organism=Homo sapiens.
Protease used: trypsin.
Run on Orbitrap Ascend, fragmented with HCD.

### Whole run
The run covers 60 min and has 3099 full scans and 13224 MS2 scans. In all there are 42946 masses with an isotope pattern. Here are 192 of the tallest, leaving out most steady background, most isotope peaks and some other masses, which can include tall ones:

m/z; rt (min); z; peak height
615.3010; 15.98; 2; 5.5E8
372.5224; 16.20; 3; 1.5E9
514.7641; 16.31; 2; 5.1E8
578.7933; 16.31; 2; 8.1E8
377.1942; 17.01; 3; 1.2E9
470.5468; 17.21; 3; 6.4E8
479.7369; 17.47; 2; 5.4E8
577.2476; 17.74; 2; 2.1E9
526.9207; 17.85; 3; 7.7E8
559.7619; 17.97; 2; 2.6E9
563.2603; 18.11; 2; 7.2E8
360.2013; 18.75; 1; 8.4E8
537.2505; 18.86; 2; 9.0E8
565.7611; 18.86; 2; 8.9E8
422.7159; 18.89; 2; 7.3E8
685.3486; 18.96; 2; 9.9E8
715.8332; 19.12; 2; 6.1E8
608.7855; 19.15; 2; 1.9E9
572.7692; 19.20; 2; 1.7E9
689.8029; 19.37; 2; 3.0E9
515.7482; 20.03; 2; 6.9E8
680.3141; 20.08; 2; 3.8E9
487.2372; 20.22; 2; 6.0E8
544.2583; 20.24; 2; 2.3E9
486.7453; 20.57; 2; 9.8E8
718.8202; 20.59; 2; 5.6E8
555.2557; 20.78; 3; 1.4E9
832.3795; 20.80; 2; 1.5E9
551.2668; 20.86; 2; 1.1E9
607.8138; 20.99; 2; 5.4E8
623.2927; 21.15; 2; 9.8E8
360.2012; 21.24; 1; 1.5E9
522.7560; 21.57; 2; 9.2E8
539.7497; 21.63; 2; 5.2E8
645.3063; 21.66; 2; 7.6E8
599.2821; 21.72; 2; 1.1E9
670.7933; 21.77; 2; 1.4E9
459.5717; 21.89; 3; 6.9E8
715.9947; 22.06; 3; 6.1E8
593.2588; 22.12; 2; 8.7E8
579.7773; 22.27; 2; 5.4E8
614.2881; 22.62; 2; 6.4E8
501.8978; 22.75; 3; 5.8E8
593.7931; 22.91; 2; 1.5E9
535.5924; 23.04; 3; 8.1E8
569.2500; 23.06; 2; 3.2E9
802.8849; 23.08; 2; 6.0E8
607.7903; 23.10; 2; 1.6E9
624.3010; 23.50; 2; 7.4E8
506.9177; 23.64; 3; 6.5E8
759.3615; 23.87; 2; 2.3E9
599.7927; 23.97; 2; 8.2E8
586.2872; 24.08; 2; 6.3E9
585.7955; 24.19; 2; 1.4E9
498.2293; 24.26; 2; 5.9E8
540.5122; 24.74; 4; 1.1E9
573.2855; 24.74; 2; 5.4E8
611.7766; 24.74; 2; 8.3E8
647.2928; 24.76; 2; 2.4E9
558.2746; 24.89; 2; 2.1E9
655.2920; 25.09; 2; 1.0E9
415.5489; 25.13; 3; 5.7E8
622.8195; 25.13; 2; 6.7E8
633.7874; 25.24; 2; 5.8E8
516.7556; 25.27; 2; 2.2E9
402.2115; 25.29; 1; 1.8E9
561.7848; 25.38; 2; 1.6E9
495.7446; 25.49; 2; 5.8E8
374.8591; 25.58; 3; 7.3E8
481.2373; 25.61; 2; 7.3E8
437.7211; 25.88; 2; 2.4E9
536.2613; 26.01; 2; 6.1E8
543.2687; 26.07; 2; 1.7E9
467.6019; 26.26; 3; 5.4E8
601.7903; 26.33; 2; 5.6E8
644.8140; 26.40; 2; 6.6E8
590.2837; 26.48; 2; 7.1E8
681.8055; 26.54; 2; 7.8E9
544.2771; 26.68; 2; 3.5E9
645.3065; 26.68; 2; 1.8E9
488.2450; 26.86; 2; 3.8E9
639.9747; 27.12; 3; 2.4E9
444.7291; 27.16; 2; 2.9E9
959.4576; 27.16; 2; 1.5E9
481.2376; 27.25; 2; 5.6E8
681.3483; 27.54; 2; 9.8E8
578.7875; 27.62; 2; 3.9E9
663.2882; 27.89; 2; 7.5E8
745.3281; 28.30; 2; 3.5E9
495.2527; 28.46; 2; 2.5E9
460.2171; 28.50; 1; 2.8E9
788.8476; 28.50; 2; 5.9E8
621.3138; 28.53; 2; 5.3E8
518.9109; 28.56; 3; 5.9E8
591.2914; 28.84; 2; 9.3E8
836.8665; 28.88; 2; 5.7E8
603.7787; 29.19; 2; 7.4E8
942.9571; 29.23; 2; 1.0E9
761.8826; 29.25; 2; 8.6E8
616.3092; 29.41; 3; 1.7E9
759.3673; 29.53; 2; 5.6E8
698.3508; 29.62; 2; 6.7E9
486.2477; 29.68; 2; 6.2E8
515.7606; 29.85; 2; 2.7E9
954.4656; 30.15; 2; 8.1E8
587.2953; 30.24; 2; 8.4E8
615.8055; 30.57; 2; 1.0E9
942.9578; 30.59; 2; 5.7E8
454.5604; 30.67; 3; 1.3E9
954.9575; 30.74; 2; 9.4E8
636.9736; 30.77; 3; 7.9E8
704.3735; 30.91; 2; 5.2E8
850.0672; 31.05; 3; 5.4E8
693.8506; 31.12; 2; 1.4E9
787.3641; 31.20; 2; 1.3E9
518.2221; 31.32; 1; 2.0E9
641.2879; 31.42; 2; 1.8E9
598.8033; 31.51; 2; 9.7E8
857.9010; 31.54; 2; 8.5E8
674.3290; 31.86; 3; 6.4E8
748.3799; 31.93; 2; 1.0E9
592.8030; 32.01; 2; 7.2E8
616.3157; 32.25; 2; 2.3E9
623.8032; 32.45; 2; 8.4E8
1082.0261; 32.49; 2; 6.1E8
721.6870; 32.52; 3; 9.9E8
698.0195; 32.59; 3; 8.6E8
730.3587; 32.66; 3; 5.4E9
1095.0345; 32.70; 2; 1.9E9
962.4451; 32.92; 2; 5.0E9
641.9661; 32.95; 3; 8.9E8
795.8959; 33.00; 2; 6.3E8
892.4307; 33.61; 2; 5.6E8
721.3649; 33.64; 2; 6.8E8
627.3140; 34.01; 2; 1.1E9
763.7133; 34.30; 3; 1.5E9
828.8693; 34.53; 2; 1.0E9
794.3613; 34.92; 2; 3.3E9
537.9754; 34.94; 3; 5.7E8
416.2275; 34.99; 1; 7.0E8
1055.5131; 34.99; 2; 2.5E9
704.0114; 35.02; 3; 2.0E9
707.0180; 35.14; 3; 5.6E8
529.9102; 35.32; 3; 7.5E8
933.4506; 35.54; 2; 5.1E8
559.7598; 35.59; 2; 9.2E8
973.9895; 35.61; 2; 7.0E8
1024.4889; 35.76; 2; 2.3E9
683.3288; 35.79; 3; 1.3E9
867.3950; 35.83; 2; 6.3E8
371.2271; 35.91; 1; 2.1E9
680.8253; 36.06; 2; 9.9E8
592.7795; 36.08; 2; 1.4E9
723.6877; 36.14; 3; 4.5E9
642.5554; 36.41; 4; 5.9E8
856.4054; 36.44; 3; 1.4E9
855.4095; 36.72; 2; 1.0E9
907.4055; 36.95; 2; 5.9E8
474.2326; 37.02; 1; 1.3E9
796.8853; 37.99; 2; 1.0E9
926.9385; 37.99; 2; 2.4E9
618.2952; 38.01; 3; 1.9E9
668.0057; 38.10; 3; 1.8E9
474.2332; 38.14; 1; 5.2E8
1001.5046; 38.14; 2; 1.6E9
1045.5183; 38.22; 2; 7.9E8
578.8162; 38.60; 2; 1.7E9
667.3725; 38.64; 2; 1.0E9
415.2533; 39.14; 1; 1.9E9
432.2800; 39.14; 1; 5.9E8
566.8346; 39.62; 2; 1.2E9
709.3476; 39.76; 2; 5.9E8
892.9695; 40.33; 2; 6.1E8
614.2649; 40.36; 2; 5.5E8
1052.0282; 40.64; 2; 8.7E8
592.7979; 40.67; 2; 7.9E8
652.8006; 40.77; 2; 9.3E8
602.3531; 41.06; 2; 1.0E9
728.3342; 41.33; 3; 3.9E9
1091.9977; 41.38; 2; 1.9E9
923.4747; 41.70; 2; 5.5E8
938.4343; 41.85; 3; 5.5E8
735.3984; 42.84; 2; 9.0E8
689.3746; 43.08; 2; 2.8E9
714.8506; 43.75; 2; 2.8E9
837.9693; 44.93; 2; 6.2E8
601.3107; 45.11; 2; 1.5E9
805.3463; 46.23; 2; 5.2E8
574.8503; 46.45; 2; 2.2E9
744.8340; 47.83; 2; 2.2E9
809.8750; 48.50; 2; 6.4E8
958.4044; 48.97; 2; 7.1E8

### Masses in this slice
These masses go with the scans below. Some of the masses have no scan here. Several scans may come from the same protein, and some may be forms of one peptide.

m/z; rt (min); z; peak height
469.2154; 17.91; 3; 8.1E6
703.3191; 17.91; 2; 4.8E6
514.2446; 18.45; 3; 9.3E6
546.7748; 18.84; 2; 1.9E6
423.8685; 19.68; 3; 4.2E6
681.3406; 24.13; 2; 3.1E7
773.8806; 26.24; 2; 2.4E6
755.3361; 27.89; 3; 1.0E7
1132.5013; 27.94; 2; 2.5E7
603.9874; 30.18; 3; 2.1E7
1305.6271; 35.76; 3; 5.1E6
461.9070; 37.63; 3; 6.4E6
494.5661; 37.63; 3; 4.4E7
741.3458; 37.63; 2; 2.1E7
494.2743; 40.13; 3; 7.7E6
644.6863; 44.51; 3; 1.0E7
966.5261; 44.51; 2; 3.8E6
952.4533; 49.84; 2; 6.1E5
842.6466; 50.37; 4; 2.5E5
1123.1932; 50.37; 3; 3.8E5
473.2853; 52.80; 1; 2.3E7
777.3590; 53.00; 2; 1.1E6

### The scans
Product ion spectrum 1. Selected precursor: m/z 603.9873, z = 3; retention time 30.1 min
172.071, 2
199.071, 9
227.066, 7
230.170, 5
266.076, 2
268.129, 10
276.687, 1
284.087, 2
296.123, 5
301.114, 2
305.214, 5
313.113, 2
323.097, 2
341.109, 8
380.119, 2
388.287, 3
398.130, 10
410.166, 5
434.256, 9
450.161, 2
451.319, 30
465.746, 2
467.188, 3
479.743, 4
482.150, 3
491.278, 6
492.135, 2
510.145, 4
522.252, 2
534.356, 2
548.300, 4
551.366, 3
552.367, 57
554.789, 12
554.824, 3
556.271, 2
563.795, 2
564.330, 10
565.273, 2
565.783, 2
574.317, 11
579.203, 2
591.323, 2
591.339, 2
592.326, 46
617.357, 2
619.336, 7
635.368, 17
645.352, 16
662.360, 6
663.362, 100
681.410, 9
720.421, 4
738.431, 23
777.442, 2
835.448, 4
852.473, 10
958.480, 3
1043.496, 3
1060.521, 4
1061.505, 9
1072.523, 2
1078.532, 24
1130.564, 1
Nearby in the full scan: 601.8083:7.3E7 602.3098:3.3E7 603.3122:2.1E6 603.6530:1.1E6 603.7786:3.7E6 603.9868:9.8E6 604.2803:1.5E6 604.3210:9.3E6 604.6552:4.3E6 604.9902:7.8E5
Peak assignments: -
Call: not identified

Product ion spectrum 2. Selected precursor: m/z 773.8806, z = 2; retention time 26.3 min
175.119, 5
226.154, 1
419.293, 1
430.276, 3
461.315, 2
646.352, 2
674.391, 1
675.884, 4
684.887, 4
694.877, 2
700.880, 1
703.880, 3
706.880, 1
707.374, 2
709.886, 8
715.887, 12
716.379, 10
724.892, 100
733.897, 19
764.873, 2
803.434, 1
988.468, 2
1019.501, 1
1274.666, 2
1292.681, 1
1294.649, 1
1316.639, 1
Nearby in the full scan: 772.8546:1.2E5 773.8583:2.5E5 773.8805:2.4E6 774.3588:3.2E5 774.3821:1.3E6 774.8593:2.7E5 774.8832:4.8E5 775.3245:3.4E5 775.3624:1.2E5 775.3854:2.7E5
Peak assignments:
mz,ion
175.119,y(1)
430.276,y(4)
646.352,y(6)
461.315,b(1)
988.468,y(10)-H3PO4
674.391,b(4)-H3PO4
803.434,b(5)-H3PO4
1019.501,b(7)-H3PO4
1274.666,b(10)-H3PO4
724.892,parent-H3PO4²⁺
764.873,parent-H2O²⁺
Call: [TMTpro]-RGSS[Phospho]ESELAAR (confidence 50%) / [TMTpro]-RGS[Phospho]SESELAAR (confidence 45%)
The site of the modification is ambiguous.

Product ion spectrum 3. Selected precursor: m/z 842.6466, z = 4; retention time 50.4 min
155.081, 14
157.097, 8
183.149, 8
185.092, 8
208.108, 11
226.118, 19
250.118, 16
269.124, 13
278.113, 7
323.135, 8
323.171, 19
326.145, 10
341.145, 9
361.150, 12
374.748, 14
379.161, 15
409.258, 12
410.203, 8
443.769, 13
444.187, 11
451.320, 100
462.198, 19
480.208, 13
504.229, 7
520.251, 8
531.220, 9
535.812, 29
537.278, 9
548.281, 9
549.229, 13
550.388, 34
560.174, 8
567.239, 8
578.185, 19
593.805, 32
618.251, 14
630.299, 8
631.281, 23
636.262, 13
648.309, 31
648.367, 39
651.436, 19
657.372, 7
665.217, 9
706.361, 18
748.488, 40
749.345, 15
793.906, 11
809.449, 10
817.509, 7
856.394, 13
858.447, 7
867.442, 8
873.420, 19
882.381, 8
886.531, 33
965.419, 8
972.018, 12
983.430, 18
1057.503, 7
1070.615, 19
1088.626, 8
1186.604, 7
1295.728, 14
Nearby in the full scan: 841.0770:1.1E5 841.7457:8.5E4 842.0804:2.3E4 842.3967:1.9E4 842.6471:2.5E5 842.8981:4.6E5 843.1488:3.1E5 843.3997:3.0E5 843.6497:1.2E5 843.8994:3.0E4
Peak assignments:
mz,ion
451.320,y(1)
550.388,y(2)
651.436,y(3)
748.488,y(4)
374.748,y(4)²⁺
1186.604,y(8)
593.805,y(8)²⁺
706.361,y(11)²⁺
867.442,y(14)²⁺
817.509,y(5)-H3PO4
409.258,y(5)-H3PO4²⁺
1088.626,y(8)-H3PO4
657.372,y(11)-H3PO4²⁺
578.185,b(5)-H2O
665.217,b(6)-H2O
226.118,internal-PGA
269.124,internal-PGN
323.171,internal-PPQ
326.145,internal-PGNG
410.203,internal-PGAPS
520.251,internal-PGNGPP
548.281,internal-PPQPGA
Call: [Acetyl]-SS[Phospho]PTTSSLDTPLPGNGPPQPGAPSSS[Phospho]PTVK[TMTpro] (confidence 65%) / [Acetyl]-SSPT[Phospho]TSSLDTPLPGNGPPQPGAPSSS[Phospho]PTVK[TMTpro] (confidence 5%)
The site of the modification is ambiguous.

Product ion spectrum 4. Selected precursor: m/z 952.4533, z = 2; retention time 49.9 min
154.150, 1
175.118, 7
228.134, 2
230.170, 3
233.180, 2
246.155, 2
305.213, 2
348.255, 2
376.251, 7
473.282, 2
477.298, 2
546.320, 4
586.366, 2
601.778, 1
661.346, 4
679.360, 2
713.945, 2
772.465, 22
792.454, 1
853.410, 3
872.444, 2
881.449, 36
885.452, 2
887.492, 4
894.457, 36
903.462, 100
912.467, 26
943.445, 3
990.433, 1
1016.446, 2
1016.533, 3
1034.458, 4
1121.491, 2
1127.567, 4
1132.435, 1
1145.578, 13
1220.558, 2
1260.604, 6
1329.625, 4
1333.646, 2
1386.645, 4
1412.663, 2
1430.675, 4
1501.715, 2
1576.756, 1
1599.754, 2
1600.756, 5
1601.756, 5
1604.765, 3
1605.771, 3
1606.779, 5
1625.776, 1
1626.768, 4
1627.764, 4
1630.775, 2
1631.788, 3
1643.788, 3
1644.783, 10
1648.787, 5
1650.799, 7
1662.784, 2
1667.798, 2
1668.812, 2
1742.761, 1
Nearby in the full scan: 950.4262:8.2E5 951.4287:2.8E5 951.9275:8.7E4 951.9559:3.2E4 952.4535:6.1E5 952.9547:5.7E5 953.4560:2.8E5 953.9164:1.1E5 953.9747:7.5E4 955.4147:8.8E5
Peak assignments:
mz,ion
175.118,y(1)
246.155,y(2)
473.282,y(4)
586.366,y(5)
772.465,y(7)
887.492,y(8)
1016.533,y(9)
1145.578,y(10)
1260.604,y(11)
376.251,b(1)
477.298,b(2)
1132.435,b(7)
1127.567,y(10)-H2O
1329.625,y(12)-H3PO4
1430.675,y(13)-H3PO4
546.320,b(3)-H3PO4
661.346,b(4)-H3PO4
1034.458,b(7)-H3PO4
1121.491,b(8)-H3PO4
1220.558,b(9)-H3PO4
1333.646,b(10)-H3PO4
348.255,a(1)
903.462,parent-H3PO4²⁺
943.445,parent-H2O²⁺
228.134,internal-LN
305.213,cleaved tag
Call: [TMTpro]-ATS[Phospho]DEEDSVLNIAR (confidence 99%)

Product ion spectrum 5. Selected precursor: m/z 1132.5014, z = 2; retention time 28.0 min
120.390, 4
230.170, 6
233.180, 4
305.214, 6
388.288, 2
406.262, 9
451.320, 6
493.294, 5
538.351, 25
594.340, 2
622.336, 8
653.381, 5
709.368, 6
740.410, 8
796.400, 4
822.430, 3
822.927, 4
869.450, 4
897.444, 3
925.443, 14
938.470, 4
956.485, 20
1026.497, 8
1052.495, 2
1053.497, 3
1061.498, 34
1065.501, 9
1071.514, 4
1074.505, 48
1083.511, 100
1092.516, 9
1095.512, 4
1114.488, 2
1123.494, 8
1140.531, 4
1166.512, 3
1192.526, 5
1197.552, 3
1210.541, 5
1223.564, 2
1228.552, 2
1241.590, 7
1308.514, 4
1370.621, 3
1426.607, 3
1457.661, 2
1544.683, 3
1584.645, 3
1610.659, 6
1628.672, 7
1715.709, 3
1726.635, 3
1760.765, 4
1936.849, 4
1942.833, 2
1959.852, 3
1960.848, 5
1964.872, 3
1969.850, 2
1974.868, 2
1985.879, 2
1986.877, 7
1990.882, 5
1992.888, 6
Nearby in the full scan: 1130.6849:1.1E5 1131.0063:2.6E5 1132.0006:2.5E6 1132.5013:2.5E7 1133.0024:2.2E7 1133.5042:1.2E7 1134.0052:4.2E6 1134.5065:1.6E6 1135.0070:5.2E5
Peak assignments:
mz,ion
451.320,y(1)
538.351,y(2)
653.381,y(3)
740.410,y(4)
869.450,y(5)
956.485,y(6)
1071.514,y(7)
406.262,b(1)
493.294,b(2)
622.336,b(3)
709.368,b(4)
796.400,b(5)
925.443,b(6)
1026.497,b(7)
1308.514,b(9)
1726.635,b(13)
938.470,y(6)-H2O
1053.497,y(7)-H2O
1140.531,y(8)-H3PO4
1241.590,y(9)-H3PO4
1370.621,y(10)-H3PO4
1457.661,y(11)-H3PO4
1544.683,y(12)-H3PO4
1760.765,y(14)-H3PO4
1095.512,b(8)-H3PO4
1210.541,b(9)-H3PO4
1426.607,b(11)-H3PO4
1628.672,b(13)-H3PO4
1715.709,b(14)-H3PO4
594.340,a(3)
897.444,a(6)
1083.511,parent-H3PO4²⁺
1123.494,parent-H2O²⁺
305.214,cleaved tag
Call: [TMTpro]-TSESSETS[Phospho]DSESDSK[TMTpro] (confidence 98%)

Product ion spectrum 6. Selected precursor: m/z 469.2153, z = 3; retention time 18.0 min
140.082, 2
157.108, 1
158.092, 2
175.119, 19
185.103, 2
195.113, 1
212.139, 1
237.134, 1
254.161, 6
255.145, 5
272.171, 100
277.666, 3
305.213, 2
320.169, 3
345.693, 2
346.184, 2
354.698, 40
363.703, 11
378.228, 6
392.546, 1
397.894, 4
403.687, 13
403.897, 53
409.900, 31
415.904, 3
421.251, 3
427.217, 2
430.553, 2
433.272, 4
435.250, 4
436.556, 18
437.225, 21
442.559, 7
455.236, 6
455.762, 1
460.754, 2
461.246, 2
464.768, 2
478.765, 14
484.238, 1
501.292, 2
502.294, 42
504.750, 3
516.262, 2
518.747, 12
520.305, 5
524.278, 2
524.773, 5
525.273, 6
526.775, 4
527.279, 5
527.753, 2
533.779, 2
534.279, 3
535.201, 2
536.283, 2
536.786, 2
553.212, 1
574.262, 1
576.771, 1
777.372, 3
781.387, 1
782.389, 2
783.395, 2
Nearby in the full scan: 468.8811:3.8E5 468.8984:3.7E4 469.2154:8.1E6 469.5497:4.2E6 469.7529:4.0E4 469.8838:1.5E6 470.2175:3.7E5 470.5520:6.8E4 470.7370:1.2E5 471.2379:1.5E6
Peak assignments:
mz,ion
175.119,y(1)
272.171,y(2)
553.212,y(4)
403.687,y(6)²⁺
433.272,b(1)
427.217,b(4)²⁺
484.238,b(5)²⁺
157.108,y(1)-H2O
158.092,y(1)-NH3
254.161,y(2)-H2O
255.145,y(2)-NH3
455.236,y(4)-H3PO4
535.201,y(4)-H2O
354.698,y(6)-H3PO4²⁺
502.294,b(2)-H3PO4
378.228,b(4)-H3PO4²⁺
435.250,b(5)-H3PO4²⁺
518.747,b(6)-H3PO4²⁺
436.556,parent-H3PO4³⁺
305.213,cleaved tag
Call: [TMTpro]-QS[Phospho]PRNS[Phospho]PR (confidence 99%)

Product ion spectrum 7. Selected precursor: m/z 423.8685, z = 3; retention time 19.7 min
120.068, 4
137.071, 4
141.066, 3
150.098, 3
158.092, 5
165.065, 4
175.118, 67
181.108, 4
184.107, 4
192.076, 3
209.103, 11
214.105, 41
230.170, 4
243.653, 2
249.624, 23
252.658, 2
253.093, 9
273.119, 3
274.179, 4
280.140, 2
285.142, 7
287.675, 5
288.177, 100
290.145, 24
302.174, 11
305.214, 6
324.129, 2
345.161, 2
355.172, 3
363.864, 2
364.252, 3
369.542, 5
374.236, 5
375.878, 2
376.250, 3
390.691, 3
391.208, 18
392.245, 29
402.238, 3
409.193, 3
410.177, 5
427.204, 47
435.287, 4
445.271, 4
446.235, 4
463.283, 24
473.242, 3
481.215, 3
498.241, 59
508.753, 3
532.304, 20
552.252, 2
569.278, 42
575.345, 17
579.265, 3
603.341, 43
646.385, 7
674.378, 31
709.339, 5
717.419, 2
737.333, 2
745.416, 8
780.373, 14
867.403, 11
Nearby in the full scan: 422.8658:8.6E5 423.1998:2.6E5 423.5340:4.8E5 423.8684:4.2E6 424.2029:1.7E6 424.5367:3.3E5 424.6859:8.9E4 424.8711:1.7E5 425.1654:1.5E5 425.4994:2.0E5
Peak assignments:
mz,ion
175.118,y(1)
290.145,y(2)
427.204,y(3)
214.105,y(3)²⁺
498.241,y(4)
249.624,y(4)²⁺
569.278,y(5)
285.142,y(5)²⁺
392.245,b(1)
463.283,b(2)
158.092,y(1)-NH3
273.119,y(2)-NH3
409.193,y(3)-H2O
410.177,y(3)-NH3
481.215,y(4)-NH3
552.252,y(5)-NH3
709.339,y(7)-H3PO4
355.172,y(7)-H3PO4²⁺
780.373,y(8)-H3PO4
390.691,y(8)-H3PO4²⁺
445.271,b(2)-H2O
532.304,b(3)-H3PO4
603.341,b(4)-H3PO4
674.378,b(5)-H3PO4
745.416,b(6)-H3PO4
364.252,a(1)
435.287,a(2)
391.208,parent-H3PO4³⁺
181.108,internal-AH-CO
209.103,internal-AH
253.093,internal-HD
280.140,internal-AAH
324.129,internal-AHD
305.214,cleaved tag
Call: [TMTpro]-SAS[Phospho]AAAHDR (confidence 99%)

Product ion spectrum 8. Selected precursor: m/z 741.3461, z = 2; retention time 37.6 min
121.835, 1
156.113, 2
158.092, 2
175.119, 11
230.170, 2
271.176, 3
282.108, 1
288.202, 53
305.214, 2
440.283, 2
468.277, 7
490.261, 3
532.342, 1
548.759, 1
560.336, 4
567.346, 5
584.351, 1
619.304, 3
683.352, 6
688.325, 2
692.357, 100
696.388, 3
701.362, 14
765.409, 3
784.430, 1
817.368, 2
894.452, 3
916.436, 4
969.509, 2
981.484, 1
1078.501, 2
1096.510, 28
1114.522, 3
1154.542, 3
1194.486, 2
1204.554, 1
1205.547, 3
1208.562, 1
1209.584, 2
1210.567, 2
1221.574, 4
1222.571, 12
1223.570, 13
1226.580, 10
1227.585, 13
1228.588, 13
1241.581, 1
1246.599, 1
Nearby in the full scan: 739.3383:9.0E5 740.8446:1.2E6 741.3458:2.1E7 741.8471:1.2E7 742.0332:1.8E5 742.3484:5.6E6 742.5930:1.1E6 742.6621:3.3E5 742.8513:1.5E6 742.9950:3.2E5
Peak assignments:
mz,ion
175.119,y(1)
288.202,y(2)
490.261,y(4)
619.304,y(5)
468.277,b(1)
567.346,b(2)
696.388,b(3)
1194.486,b(7)
158.092,y(1)-NH3
271.176,y(2)-NH3
688.325,y(6)-H3PO4
817.368,y(7)-H3PO4
916.436,y(8)-H3PO4
765.409,b(4)-H3PO4
894.452,b(5)-H3PO4
981.484,b(6)-H3PO4
1096.510,b(7)-H3PO4
1209.584,b(8)-H3PO4
440.283,a(1)
692.357,parent-H3PO4²⁺
305.214,cleaved tag
Call: [TMTpro]-YVES[Phospho]ESDLR (confidence 99%)

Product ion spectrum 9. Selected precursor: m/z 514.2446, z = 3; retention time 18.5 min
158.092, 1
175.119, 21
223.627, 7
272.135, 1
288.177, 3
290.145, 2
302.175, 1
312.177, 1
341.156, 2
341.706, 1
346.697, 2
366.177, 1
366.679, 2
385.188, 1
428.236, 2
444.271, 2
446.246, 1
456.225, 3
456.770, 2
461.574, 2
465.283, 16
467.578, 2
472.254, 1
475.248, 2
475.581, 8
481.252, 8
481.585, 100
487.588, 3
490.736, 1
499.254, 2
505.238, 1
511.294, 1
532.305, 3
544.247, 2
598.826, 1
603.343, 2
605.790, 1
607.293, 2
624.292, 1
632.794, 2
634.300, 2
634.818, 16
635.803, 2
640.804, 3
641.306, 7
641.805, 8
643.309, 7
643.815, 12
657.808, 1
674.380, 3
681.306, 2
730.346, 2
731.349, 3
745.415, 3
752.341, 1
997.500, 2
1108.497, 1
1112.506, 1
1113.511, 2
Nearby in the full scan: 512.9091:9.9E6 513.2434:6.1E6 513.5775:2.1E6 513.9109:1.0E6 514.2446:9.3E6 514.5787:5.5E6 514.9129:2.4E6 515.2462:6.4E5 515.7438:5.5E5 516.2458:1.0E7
Compared with scan 7, the neutral mass is about 271.13 Da heavier. Recurring here: scan 7's y(1) and y(2). Shifted by that mass, divided by the ion's charge: that scan's y(4)²⁺ to 385.188 (y(6)²⁺ here).
Peak assignments:
mz,ion
175.119,y(1)
290.145,y(2)
446.246,y(3)
223.627,y(3)²⁺
385.188,y(6)²⁺
456.225,y(8)²⁺
158.092,y(1)-NH3
272.135,y(2)-H2O
428.236,y(3)-H2O
544.247,y(4)-NH3
681.306,y(5)-NH3
341.156,y(5)-NH3²⁺
752.341,y(6)-NH3
532.305,b(3)-H3PO4
603.343,b(4)-H3PO4
674.380,b(5)-H3PO4
745.415,b(6)-H3PO4
997.500,b(8)-H3PO4
499.254,b(8)-H3PO4²⁺
634.818,b(10)-H3PO4²⁺
481.585,parent-H3PO4³⁺
Call: [TMTpro]-S[Phospho]ASAAAHDRDR (confidence 70%) / [TMTpro]-SAS[Phospho]AAAHDRDR (confidence 30%)
The site of the modification is ambiguous.

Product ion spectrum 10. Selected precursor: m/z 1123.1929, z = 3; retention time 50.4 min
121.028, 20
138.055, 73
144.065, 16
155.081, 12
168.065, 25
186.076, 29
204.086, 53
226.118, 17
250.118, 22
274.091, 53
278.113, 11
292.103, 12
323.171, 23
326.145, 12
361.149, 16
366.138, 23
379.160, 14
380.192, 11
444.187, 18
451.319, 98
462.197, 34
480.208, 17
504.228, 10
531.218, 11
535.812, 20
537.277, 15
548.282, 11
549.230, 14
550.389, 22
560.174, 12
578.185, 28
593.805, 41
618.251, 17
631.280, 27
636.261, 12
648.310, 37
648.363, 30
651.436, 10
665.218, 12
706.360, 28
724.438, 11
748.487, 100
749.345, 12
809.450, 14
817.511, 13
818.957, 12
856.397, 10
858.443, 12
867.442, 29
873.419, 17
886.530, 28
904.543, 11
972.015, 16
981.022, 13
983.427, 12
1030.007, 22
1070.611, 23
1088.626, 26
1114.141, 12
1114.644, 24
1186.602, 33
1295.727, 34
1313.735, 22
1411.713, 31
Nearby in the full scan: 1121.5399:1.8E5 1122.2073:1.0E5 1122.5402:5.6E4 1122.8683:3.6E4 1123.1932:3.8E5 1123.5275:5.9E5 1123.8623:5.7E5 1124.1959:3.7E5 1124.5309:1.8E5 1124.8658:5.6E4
Peak assignments:
mz,ion
451.319,y(1)
550.389,y(2)
651.436,y(3)
748.487,y(4)
1186.602,y(8)
593.805,y(8)²⁺
1411.713,y(11)
706.360,y(11)²⁺
867.442,y(14)²⁺
1030.007,y(18)²⁺
817.511,y(5)-H3PO4
904.543,y(6)-H3PO4
1088.626,y(8)-H3PO4
1313.735,y(11)-H3PO4
858.443,y(14)-H2O²⁺
981.022,y(18)-H3PO4²⁺
578.185,b(5)-H2O
665.218,b(6)-H2O
226.118,internal-PGA
323.171,internal-PPQ
326.145,internal-PGNG
380.192,internal-GPPQ
548.282,internal-PPQPGA
Call: [Acetyl]-SS[Phospho]PTTSSLDTPLPGNGPPQPGAPSSS[Phospho]PTVK[TMTpro] (confidence 70%) / [Acetyl]-SSPT[Phospho]TSSLDTPLPGNGPPQPGAPSSS[Phospho]PTVK[TMTpro] (confidence 5%) / [Acetyl]-S[Phospho]SPTTSSLDTPLPGNGPPQPGAPSSS[Phospho]PTVK[TMTpro] (confidence 5%)
The site of the modification is ambiguous.

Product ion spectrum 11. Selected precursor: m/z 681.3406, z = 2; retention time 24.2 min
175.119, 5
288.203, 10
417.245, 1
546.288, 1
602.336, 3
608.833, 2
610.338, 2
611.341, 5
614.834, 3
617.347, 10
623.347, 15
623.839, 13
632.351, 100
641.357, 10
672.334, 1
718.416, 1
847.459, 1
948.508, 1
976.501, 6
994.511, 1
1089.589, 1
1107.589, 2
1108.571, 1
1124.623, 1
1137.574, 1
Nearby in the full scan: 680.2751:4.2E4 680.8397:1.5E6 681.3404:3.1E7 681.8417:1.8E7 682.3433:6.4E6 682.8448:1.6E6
Peak assignments:
mz,ion
175.119,y(1)
288.203,y(2)
417.245,y(3)
546.288,y(4)
718.416,b(4)-H3PO4
847.459,b(5)-H3PO4
976.501,b(6)-H3PO4
1089.589,b(7)-H3PO4
632.351,parent-H3PO4²⁺
672.334,parent-H2O²⁺
Call: [TMTpro]-RTSS[Phospho]EELR (confidence 40%) / [TMTpro]-RTS[Phospho]SEELR (confidence 30%) / [TMTpro]-RT[Phospho]SSEELR (confidence 25%)
The site of the modification is ambiguous.

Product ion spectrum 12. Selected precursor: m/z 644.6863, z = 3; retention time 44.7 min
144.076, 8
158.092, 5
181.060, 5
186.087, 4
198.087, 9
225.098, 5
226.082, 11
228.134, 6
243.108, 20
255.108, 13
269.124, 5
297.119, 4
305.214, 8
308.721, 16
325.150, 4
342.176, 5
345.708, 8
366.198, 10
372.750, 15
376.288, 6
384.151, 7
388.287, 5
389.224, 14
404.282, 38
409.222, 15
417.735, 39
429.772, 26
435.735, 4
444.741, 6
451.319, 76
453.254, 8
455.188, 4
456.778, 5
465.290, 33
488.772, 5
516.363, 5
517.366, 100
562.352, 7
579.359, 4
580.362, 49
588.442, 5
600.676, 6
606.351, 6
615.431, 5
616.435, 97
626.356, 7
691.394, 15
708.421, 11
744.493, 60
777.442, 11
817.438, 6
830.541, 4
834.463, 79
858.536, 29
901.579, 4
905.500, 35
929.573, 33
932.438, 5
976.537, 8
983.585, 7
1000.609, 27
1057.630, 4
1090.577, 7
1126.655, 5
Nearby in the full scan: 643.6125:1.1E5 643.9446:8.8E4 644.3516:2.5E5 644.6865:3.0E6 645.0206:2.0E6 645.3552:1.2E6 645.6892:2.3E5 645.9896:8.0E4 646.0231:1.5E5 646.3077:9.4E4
Peak assignments:
mz,ion
451.319,y(1)
580.362,y(2)
708.421,y(3)
932.438,y(5)
404.282,b(1)
517.366,b(2)
616.435,b(3)
744.493,b(4)
858.536,b(5)
929.573,b(6)
1000.609,b(7)
1057.630,b(8)
562.352,y(2)-H2O
691.394,y(3)-NH3
345.708,y(3)-H2O²⁺
777.442,y(4)-H3PO4
389.224,y(4)-H3PO4²⁺
834.463,y(5)-H3PO4
417.735,y(5)-H3PO4²⁺
905.500,y(6)-H3PO4
453.254,y(6)-H3PO4²⁺
976.537,y(7)-H3PO4
488.772,y(7)-H3PO4²⁺
1090.577,y(8)-H3PO4
983.585,b(7)-NH3
1126.655,b(9)-H3PO4
376.288,a(1)
588.442,a(3)
830.541,a(5)
901.579,a(6)
158.092,internal-NA-CO
186.087,internal-NA
228.134,internal-VQ
243.108,internal-QN
342.176,internal-VQN
305.214,cleaved tag
Call: [TMTpro]-VLVQNAAGS[Phospho]QEK[TMTpro] (confidence 99%)

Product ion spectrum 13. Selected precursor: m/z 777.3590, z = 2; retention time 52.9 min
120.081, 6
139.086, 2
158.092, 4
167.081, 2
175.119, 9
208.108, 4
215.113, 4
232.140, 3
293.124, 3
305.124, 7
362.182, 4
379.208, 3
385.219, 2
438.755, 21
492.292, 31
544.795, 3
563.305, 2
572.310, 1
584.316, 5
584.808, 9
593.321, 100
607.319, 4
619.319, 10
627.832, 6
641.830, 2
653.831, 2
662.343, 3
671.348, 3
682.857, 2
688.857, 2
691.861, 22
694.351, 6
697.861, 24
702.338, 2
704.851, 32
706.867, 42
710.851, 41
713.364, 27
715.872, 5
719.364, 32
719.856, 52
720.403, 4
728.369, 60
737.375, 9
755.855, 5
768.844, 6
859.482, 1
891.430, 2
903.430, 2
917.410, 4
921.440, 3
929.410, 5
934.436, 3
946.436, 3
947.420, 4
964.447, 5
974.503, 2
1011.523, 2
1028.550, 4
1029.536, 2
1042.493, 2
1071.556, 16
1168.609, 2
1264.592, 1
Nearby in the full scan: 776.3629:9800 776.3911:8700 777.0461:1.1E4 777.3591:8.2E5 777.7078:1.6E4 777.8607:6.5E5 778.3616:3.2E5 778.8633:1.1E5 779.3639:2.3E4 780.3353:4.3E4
Peak assignments: -
Call: unidentified

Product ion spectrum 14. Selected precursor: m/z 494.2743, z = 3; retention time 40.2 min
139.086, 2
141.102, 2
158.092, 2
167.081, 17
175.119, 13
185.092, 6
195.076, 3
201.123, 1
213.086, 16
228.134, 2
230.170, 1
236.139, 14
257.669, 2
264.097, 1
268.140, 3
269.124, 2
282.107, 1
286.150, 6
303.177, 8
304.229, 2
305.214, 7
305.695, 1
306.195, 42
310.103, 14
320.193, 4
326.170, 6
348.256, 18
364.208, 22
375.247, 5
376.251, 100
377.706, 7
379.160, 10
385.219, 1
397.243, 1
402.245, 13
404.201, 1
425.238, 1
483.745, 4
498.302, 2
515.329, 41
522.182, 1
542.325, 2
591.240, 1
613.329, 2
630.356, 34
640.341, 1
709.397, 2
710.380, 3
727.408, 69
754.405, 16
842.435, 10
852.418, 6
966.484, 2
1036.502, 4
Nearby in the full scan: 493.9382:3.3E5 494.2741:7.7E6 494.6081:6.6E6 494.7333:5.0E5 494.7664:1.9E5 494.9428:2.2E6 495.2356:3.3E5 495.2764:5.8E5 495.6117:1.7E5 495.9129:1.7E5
Peak assignments:
mz,ion
175.119,y(1)
303.177,y(2)
402.245,y(3)
515.329,y(4)
630.356,y(5)
727.408,y(6)
364.208,y(6)²⁺
842.435,y(7)
376.251,b(1)
542.325,b(3)
754.405,b(5)
966.484,b(7)
158.092,y(1)-NH3
286.150,y(2)-NH3
385.219,y(3)-NH3
498.302,y(4)-NH3
613.329,y(5)-NH3
709.397,y(6)-H2O
710.380,y(6)-NH3
348.256,a(1)
139.086,internal-PS[Dehydrated]-CO
167.081,internal-PS[Dehydrated]
185.092,internal-PD-CO
213.086,internal-PD
228.134,internal-VQ
264.097,internal-S[Dehydrated]PD-H2O
282.107,internal-S[Dehydrated]PD
326.170,internal-PDL
379.160,internal-PS[Dehydrated]PD
425.238,internal-PDLV
591.240,internal-PS[Dehydrated]PDPD
305.214,cleaved tag
Call: [TMTpro]-APS[Dehydrated]PDPDLVQR (confidence 85%)

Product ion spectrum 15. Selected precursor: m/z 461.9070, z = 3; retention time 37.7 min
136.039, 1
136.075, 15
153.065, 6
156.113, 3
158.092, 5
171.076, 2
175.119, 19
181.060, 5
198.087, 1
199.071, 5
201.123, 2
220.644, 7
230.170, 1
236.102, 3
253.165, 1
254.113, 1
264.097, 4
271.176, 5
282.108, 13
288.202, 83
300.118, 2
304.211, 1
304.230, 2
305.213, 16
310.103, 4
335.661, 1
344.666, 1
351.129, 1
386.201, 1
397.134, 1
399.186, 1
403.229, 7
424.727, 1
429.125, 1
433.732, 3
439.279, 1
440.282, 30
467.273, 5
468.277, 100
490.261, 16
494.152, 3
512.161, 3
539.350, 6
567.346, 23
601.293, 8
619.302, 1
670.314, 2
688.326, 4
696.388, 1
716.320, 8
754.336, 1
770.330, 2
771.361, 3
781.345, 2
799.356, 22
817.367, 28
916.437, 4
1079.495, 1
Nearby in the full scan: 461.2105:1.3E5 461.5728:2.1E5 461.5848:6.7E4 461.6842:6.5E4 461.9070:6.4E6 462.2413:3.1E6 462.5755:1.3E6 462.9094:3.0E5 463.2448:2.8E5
Compared with scan 8, the neutral mass is about 97.98 Da lighter. The peaks in common include scan 8's b(1), b(2), b(3), y(1), y(2), y(4) and y(5).
Peak assignments:
mz,ion
175.119,y(1)
288.202,y(2)
403.229,y(3)
490.261,y(4)
619.302,y(5)
688.326,y(6)
344.666,y(6)²⁺
817.367,y(7)
916.437,y(8)
468.277,b(1)
567.346,b(2)
696.388,b(3)
158.092,y(1)-NH3
271.176,y(2)-NH3
386.201,y(3)-NH3
601.293,y(5)-H2O
670.314,y(6)-H2O
335.661,y(6)-H2O²⁺
799.356,y(7)-H2O
440.282,a(1)
539.350,a(2)
171.076,internal-ES[Dehydrated]-CO
181.060,internal-ES[Dehydrated]-H2O
199.071,internal-ES[Dehydrated]
136.075,immonium Y
305.213,cleaved tag
Call: [TMTpro]-YVES[Dehydrated]ESDLR (confidence 90%)

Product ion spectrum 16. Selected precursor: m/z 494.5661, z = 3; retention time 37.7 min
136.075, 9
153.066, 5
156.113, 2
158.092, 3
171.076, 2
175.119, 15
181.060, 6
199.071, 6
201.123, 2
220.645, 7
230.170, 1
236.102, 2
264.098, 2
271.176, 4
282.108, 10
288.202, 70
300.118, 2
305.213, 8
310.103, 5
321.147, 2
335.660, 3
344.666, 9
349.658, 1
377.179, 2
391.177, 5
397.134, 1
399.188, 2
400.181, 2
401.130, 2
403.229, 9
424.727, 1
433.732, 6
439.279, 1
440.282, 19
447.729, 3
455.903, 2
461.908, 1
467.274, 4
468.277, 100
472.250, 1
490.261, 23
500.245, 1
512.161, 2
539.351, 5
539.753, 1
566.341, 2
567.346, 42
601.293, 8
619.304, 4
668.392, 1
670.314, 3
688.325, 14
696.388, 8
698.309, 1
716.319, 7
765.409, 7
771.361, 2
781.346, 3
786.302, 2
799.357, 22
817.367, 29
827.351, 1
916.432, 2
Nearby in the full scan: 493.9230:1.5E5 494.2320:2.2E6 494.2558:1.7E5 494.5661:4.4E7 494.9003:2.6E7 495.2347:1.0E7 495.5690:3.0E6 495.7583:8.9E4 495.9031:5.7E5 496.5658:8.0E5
Same neutral mass as scan 8, in a different charge state and at about the same time. Recurring here: that scan's b(1), b(2), b(3), y(1), y(2), y(4) and y(5).
Peak assignments:
mz,ion
175.119,y(1)
288.202,y(2)
403.229,y(3)
490.261,y(4)
619.304,y(5)
786.302,y(6)
468.277,b(1)
567.346,b(2)
696.388,b(3)
158.092,y(1)-NH3
271.176,y(2)-NH3
472.250,y(4)-H2O
601.293,y(5)-H2O
688.325,y(6)-H3PO4
344.666,y(6)-H3PO4²⁺
817.367,y(7)-H3PO4
916.432,y(8)-H3PO4
765.409,b(4)-H3PO4
440.282,a(1)
539.351,a(2)
668.392,a(3)
461.908,parent-H3PO4³⁺
136.075,immonium Y
305.213,cleaved tag
Call: [TMTpro]-YVES[Phospho]ESDLR (confidence 99%)

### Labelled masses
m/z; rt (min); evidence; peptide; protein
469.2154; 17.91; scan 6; [TMTpro]-QS[Phospho]PRNS[Phospho]PR; SLAIN2
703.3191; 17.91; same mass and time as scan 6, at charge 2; [TMTpro]-QS[Phospho]PRNS[Phospho]PR; SLAIN2
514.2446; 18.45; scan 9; [TMTpro]-S[Phospho]ASAAAHDRDR (site uncertain); AUTS2
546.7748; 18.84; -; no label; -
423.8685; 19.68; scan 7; [TMTpro]-SAS[Phospho]AAAHDR; AUTS2
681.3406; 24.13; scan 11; [TMTpro]-RTSS[Phospho]EELR (site uncertain); SLAIN2
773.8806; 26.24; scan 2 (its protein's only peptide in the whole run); [TMTpro]-RGSS[Phospho]ESELAAR (site uncertain); TTLL11 (rests on one peptide)
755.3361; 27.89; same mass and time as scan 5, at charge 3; [TMTpro]-TSESSETS[Phospho]DSESDSK[TMTpro]; NPAS3
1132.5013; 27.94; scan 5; [TMTpro]-TSESSETS[Phospho]DSESDSK[TMTpro]; NPAS3
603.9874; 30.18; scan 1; no label; -
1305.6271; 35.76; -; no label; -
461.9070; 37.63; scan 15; [TMTpro]-YVES[Dehydrated]ESDLR; NPAS3
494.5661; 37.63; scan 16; [TMTpro]-YVES[Phospho]ESDLR; NPAS3
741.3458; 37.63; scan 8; [TMTpro]-YVES[Phospho]ESDLR; NPAS3
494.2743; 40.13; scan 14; [TMTpro]-APS[Dehydrated]PDPDLVQR; AUTS2
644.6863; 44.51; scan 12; [TMTpro]-VLVQNAAGS[Phospho]QEK[TMTpro]; TLN1
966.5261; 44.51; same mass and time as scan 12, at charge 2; [TMTpro]-VLVQNAAGS[Phospho]QEK[TMTpro]; TLN1
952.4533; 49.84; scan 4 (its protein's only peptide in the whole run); [TMTpro]-ATS[Phospho]DEEDSVLNIAR; ANKRD36C (rests on one peptide)
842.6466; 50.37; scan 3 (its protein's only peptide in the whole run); [Acetyl]-SS[Phospho]PTTSSLDTPLPGNGPPQPGAPSSS[Phospho]PTVK[TMTpro] (uncertain); NR1H2, if the peptide is right (rests on one peptide)
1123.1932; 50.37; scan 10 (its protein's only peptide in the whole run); [Acetyl]-SS[Phospho]PTTSSLDTPLPGNGPPQPGAPSSS[Phospho]PTVK[TMTpro] (uncertain); NR1H2, if the peptide is right (rests on one peptide)
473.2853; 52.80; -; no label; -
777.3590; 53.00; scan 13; no label; -

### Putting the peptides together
- Scans 5, 8, 15 and 16: 2 peptides of Neuronal PAS domain-containing protein 3 (NPAS3, Q8IXF0). These scans cover residues 455-469 and 560-568 of its 933 residues.
- Scans 6 and 11: 2 peptides of SLAIN motif-containing protein 2 (SLAIN2, Q9P270). These scans cover residues 85-92 and 356-363 of its 581 residues.
- Scans 7, 9 and 14: 3 peptides of Autism susceptibility gene 2 protein (AUTS2, Q8WXX7). These scans cover residues 317-327 and 818-828 of its 1259 residues.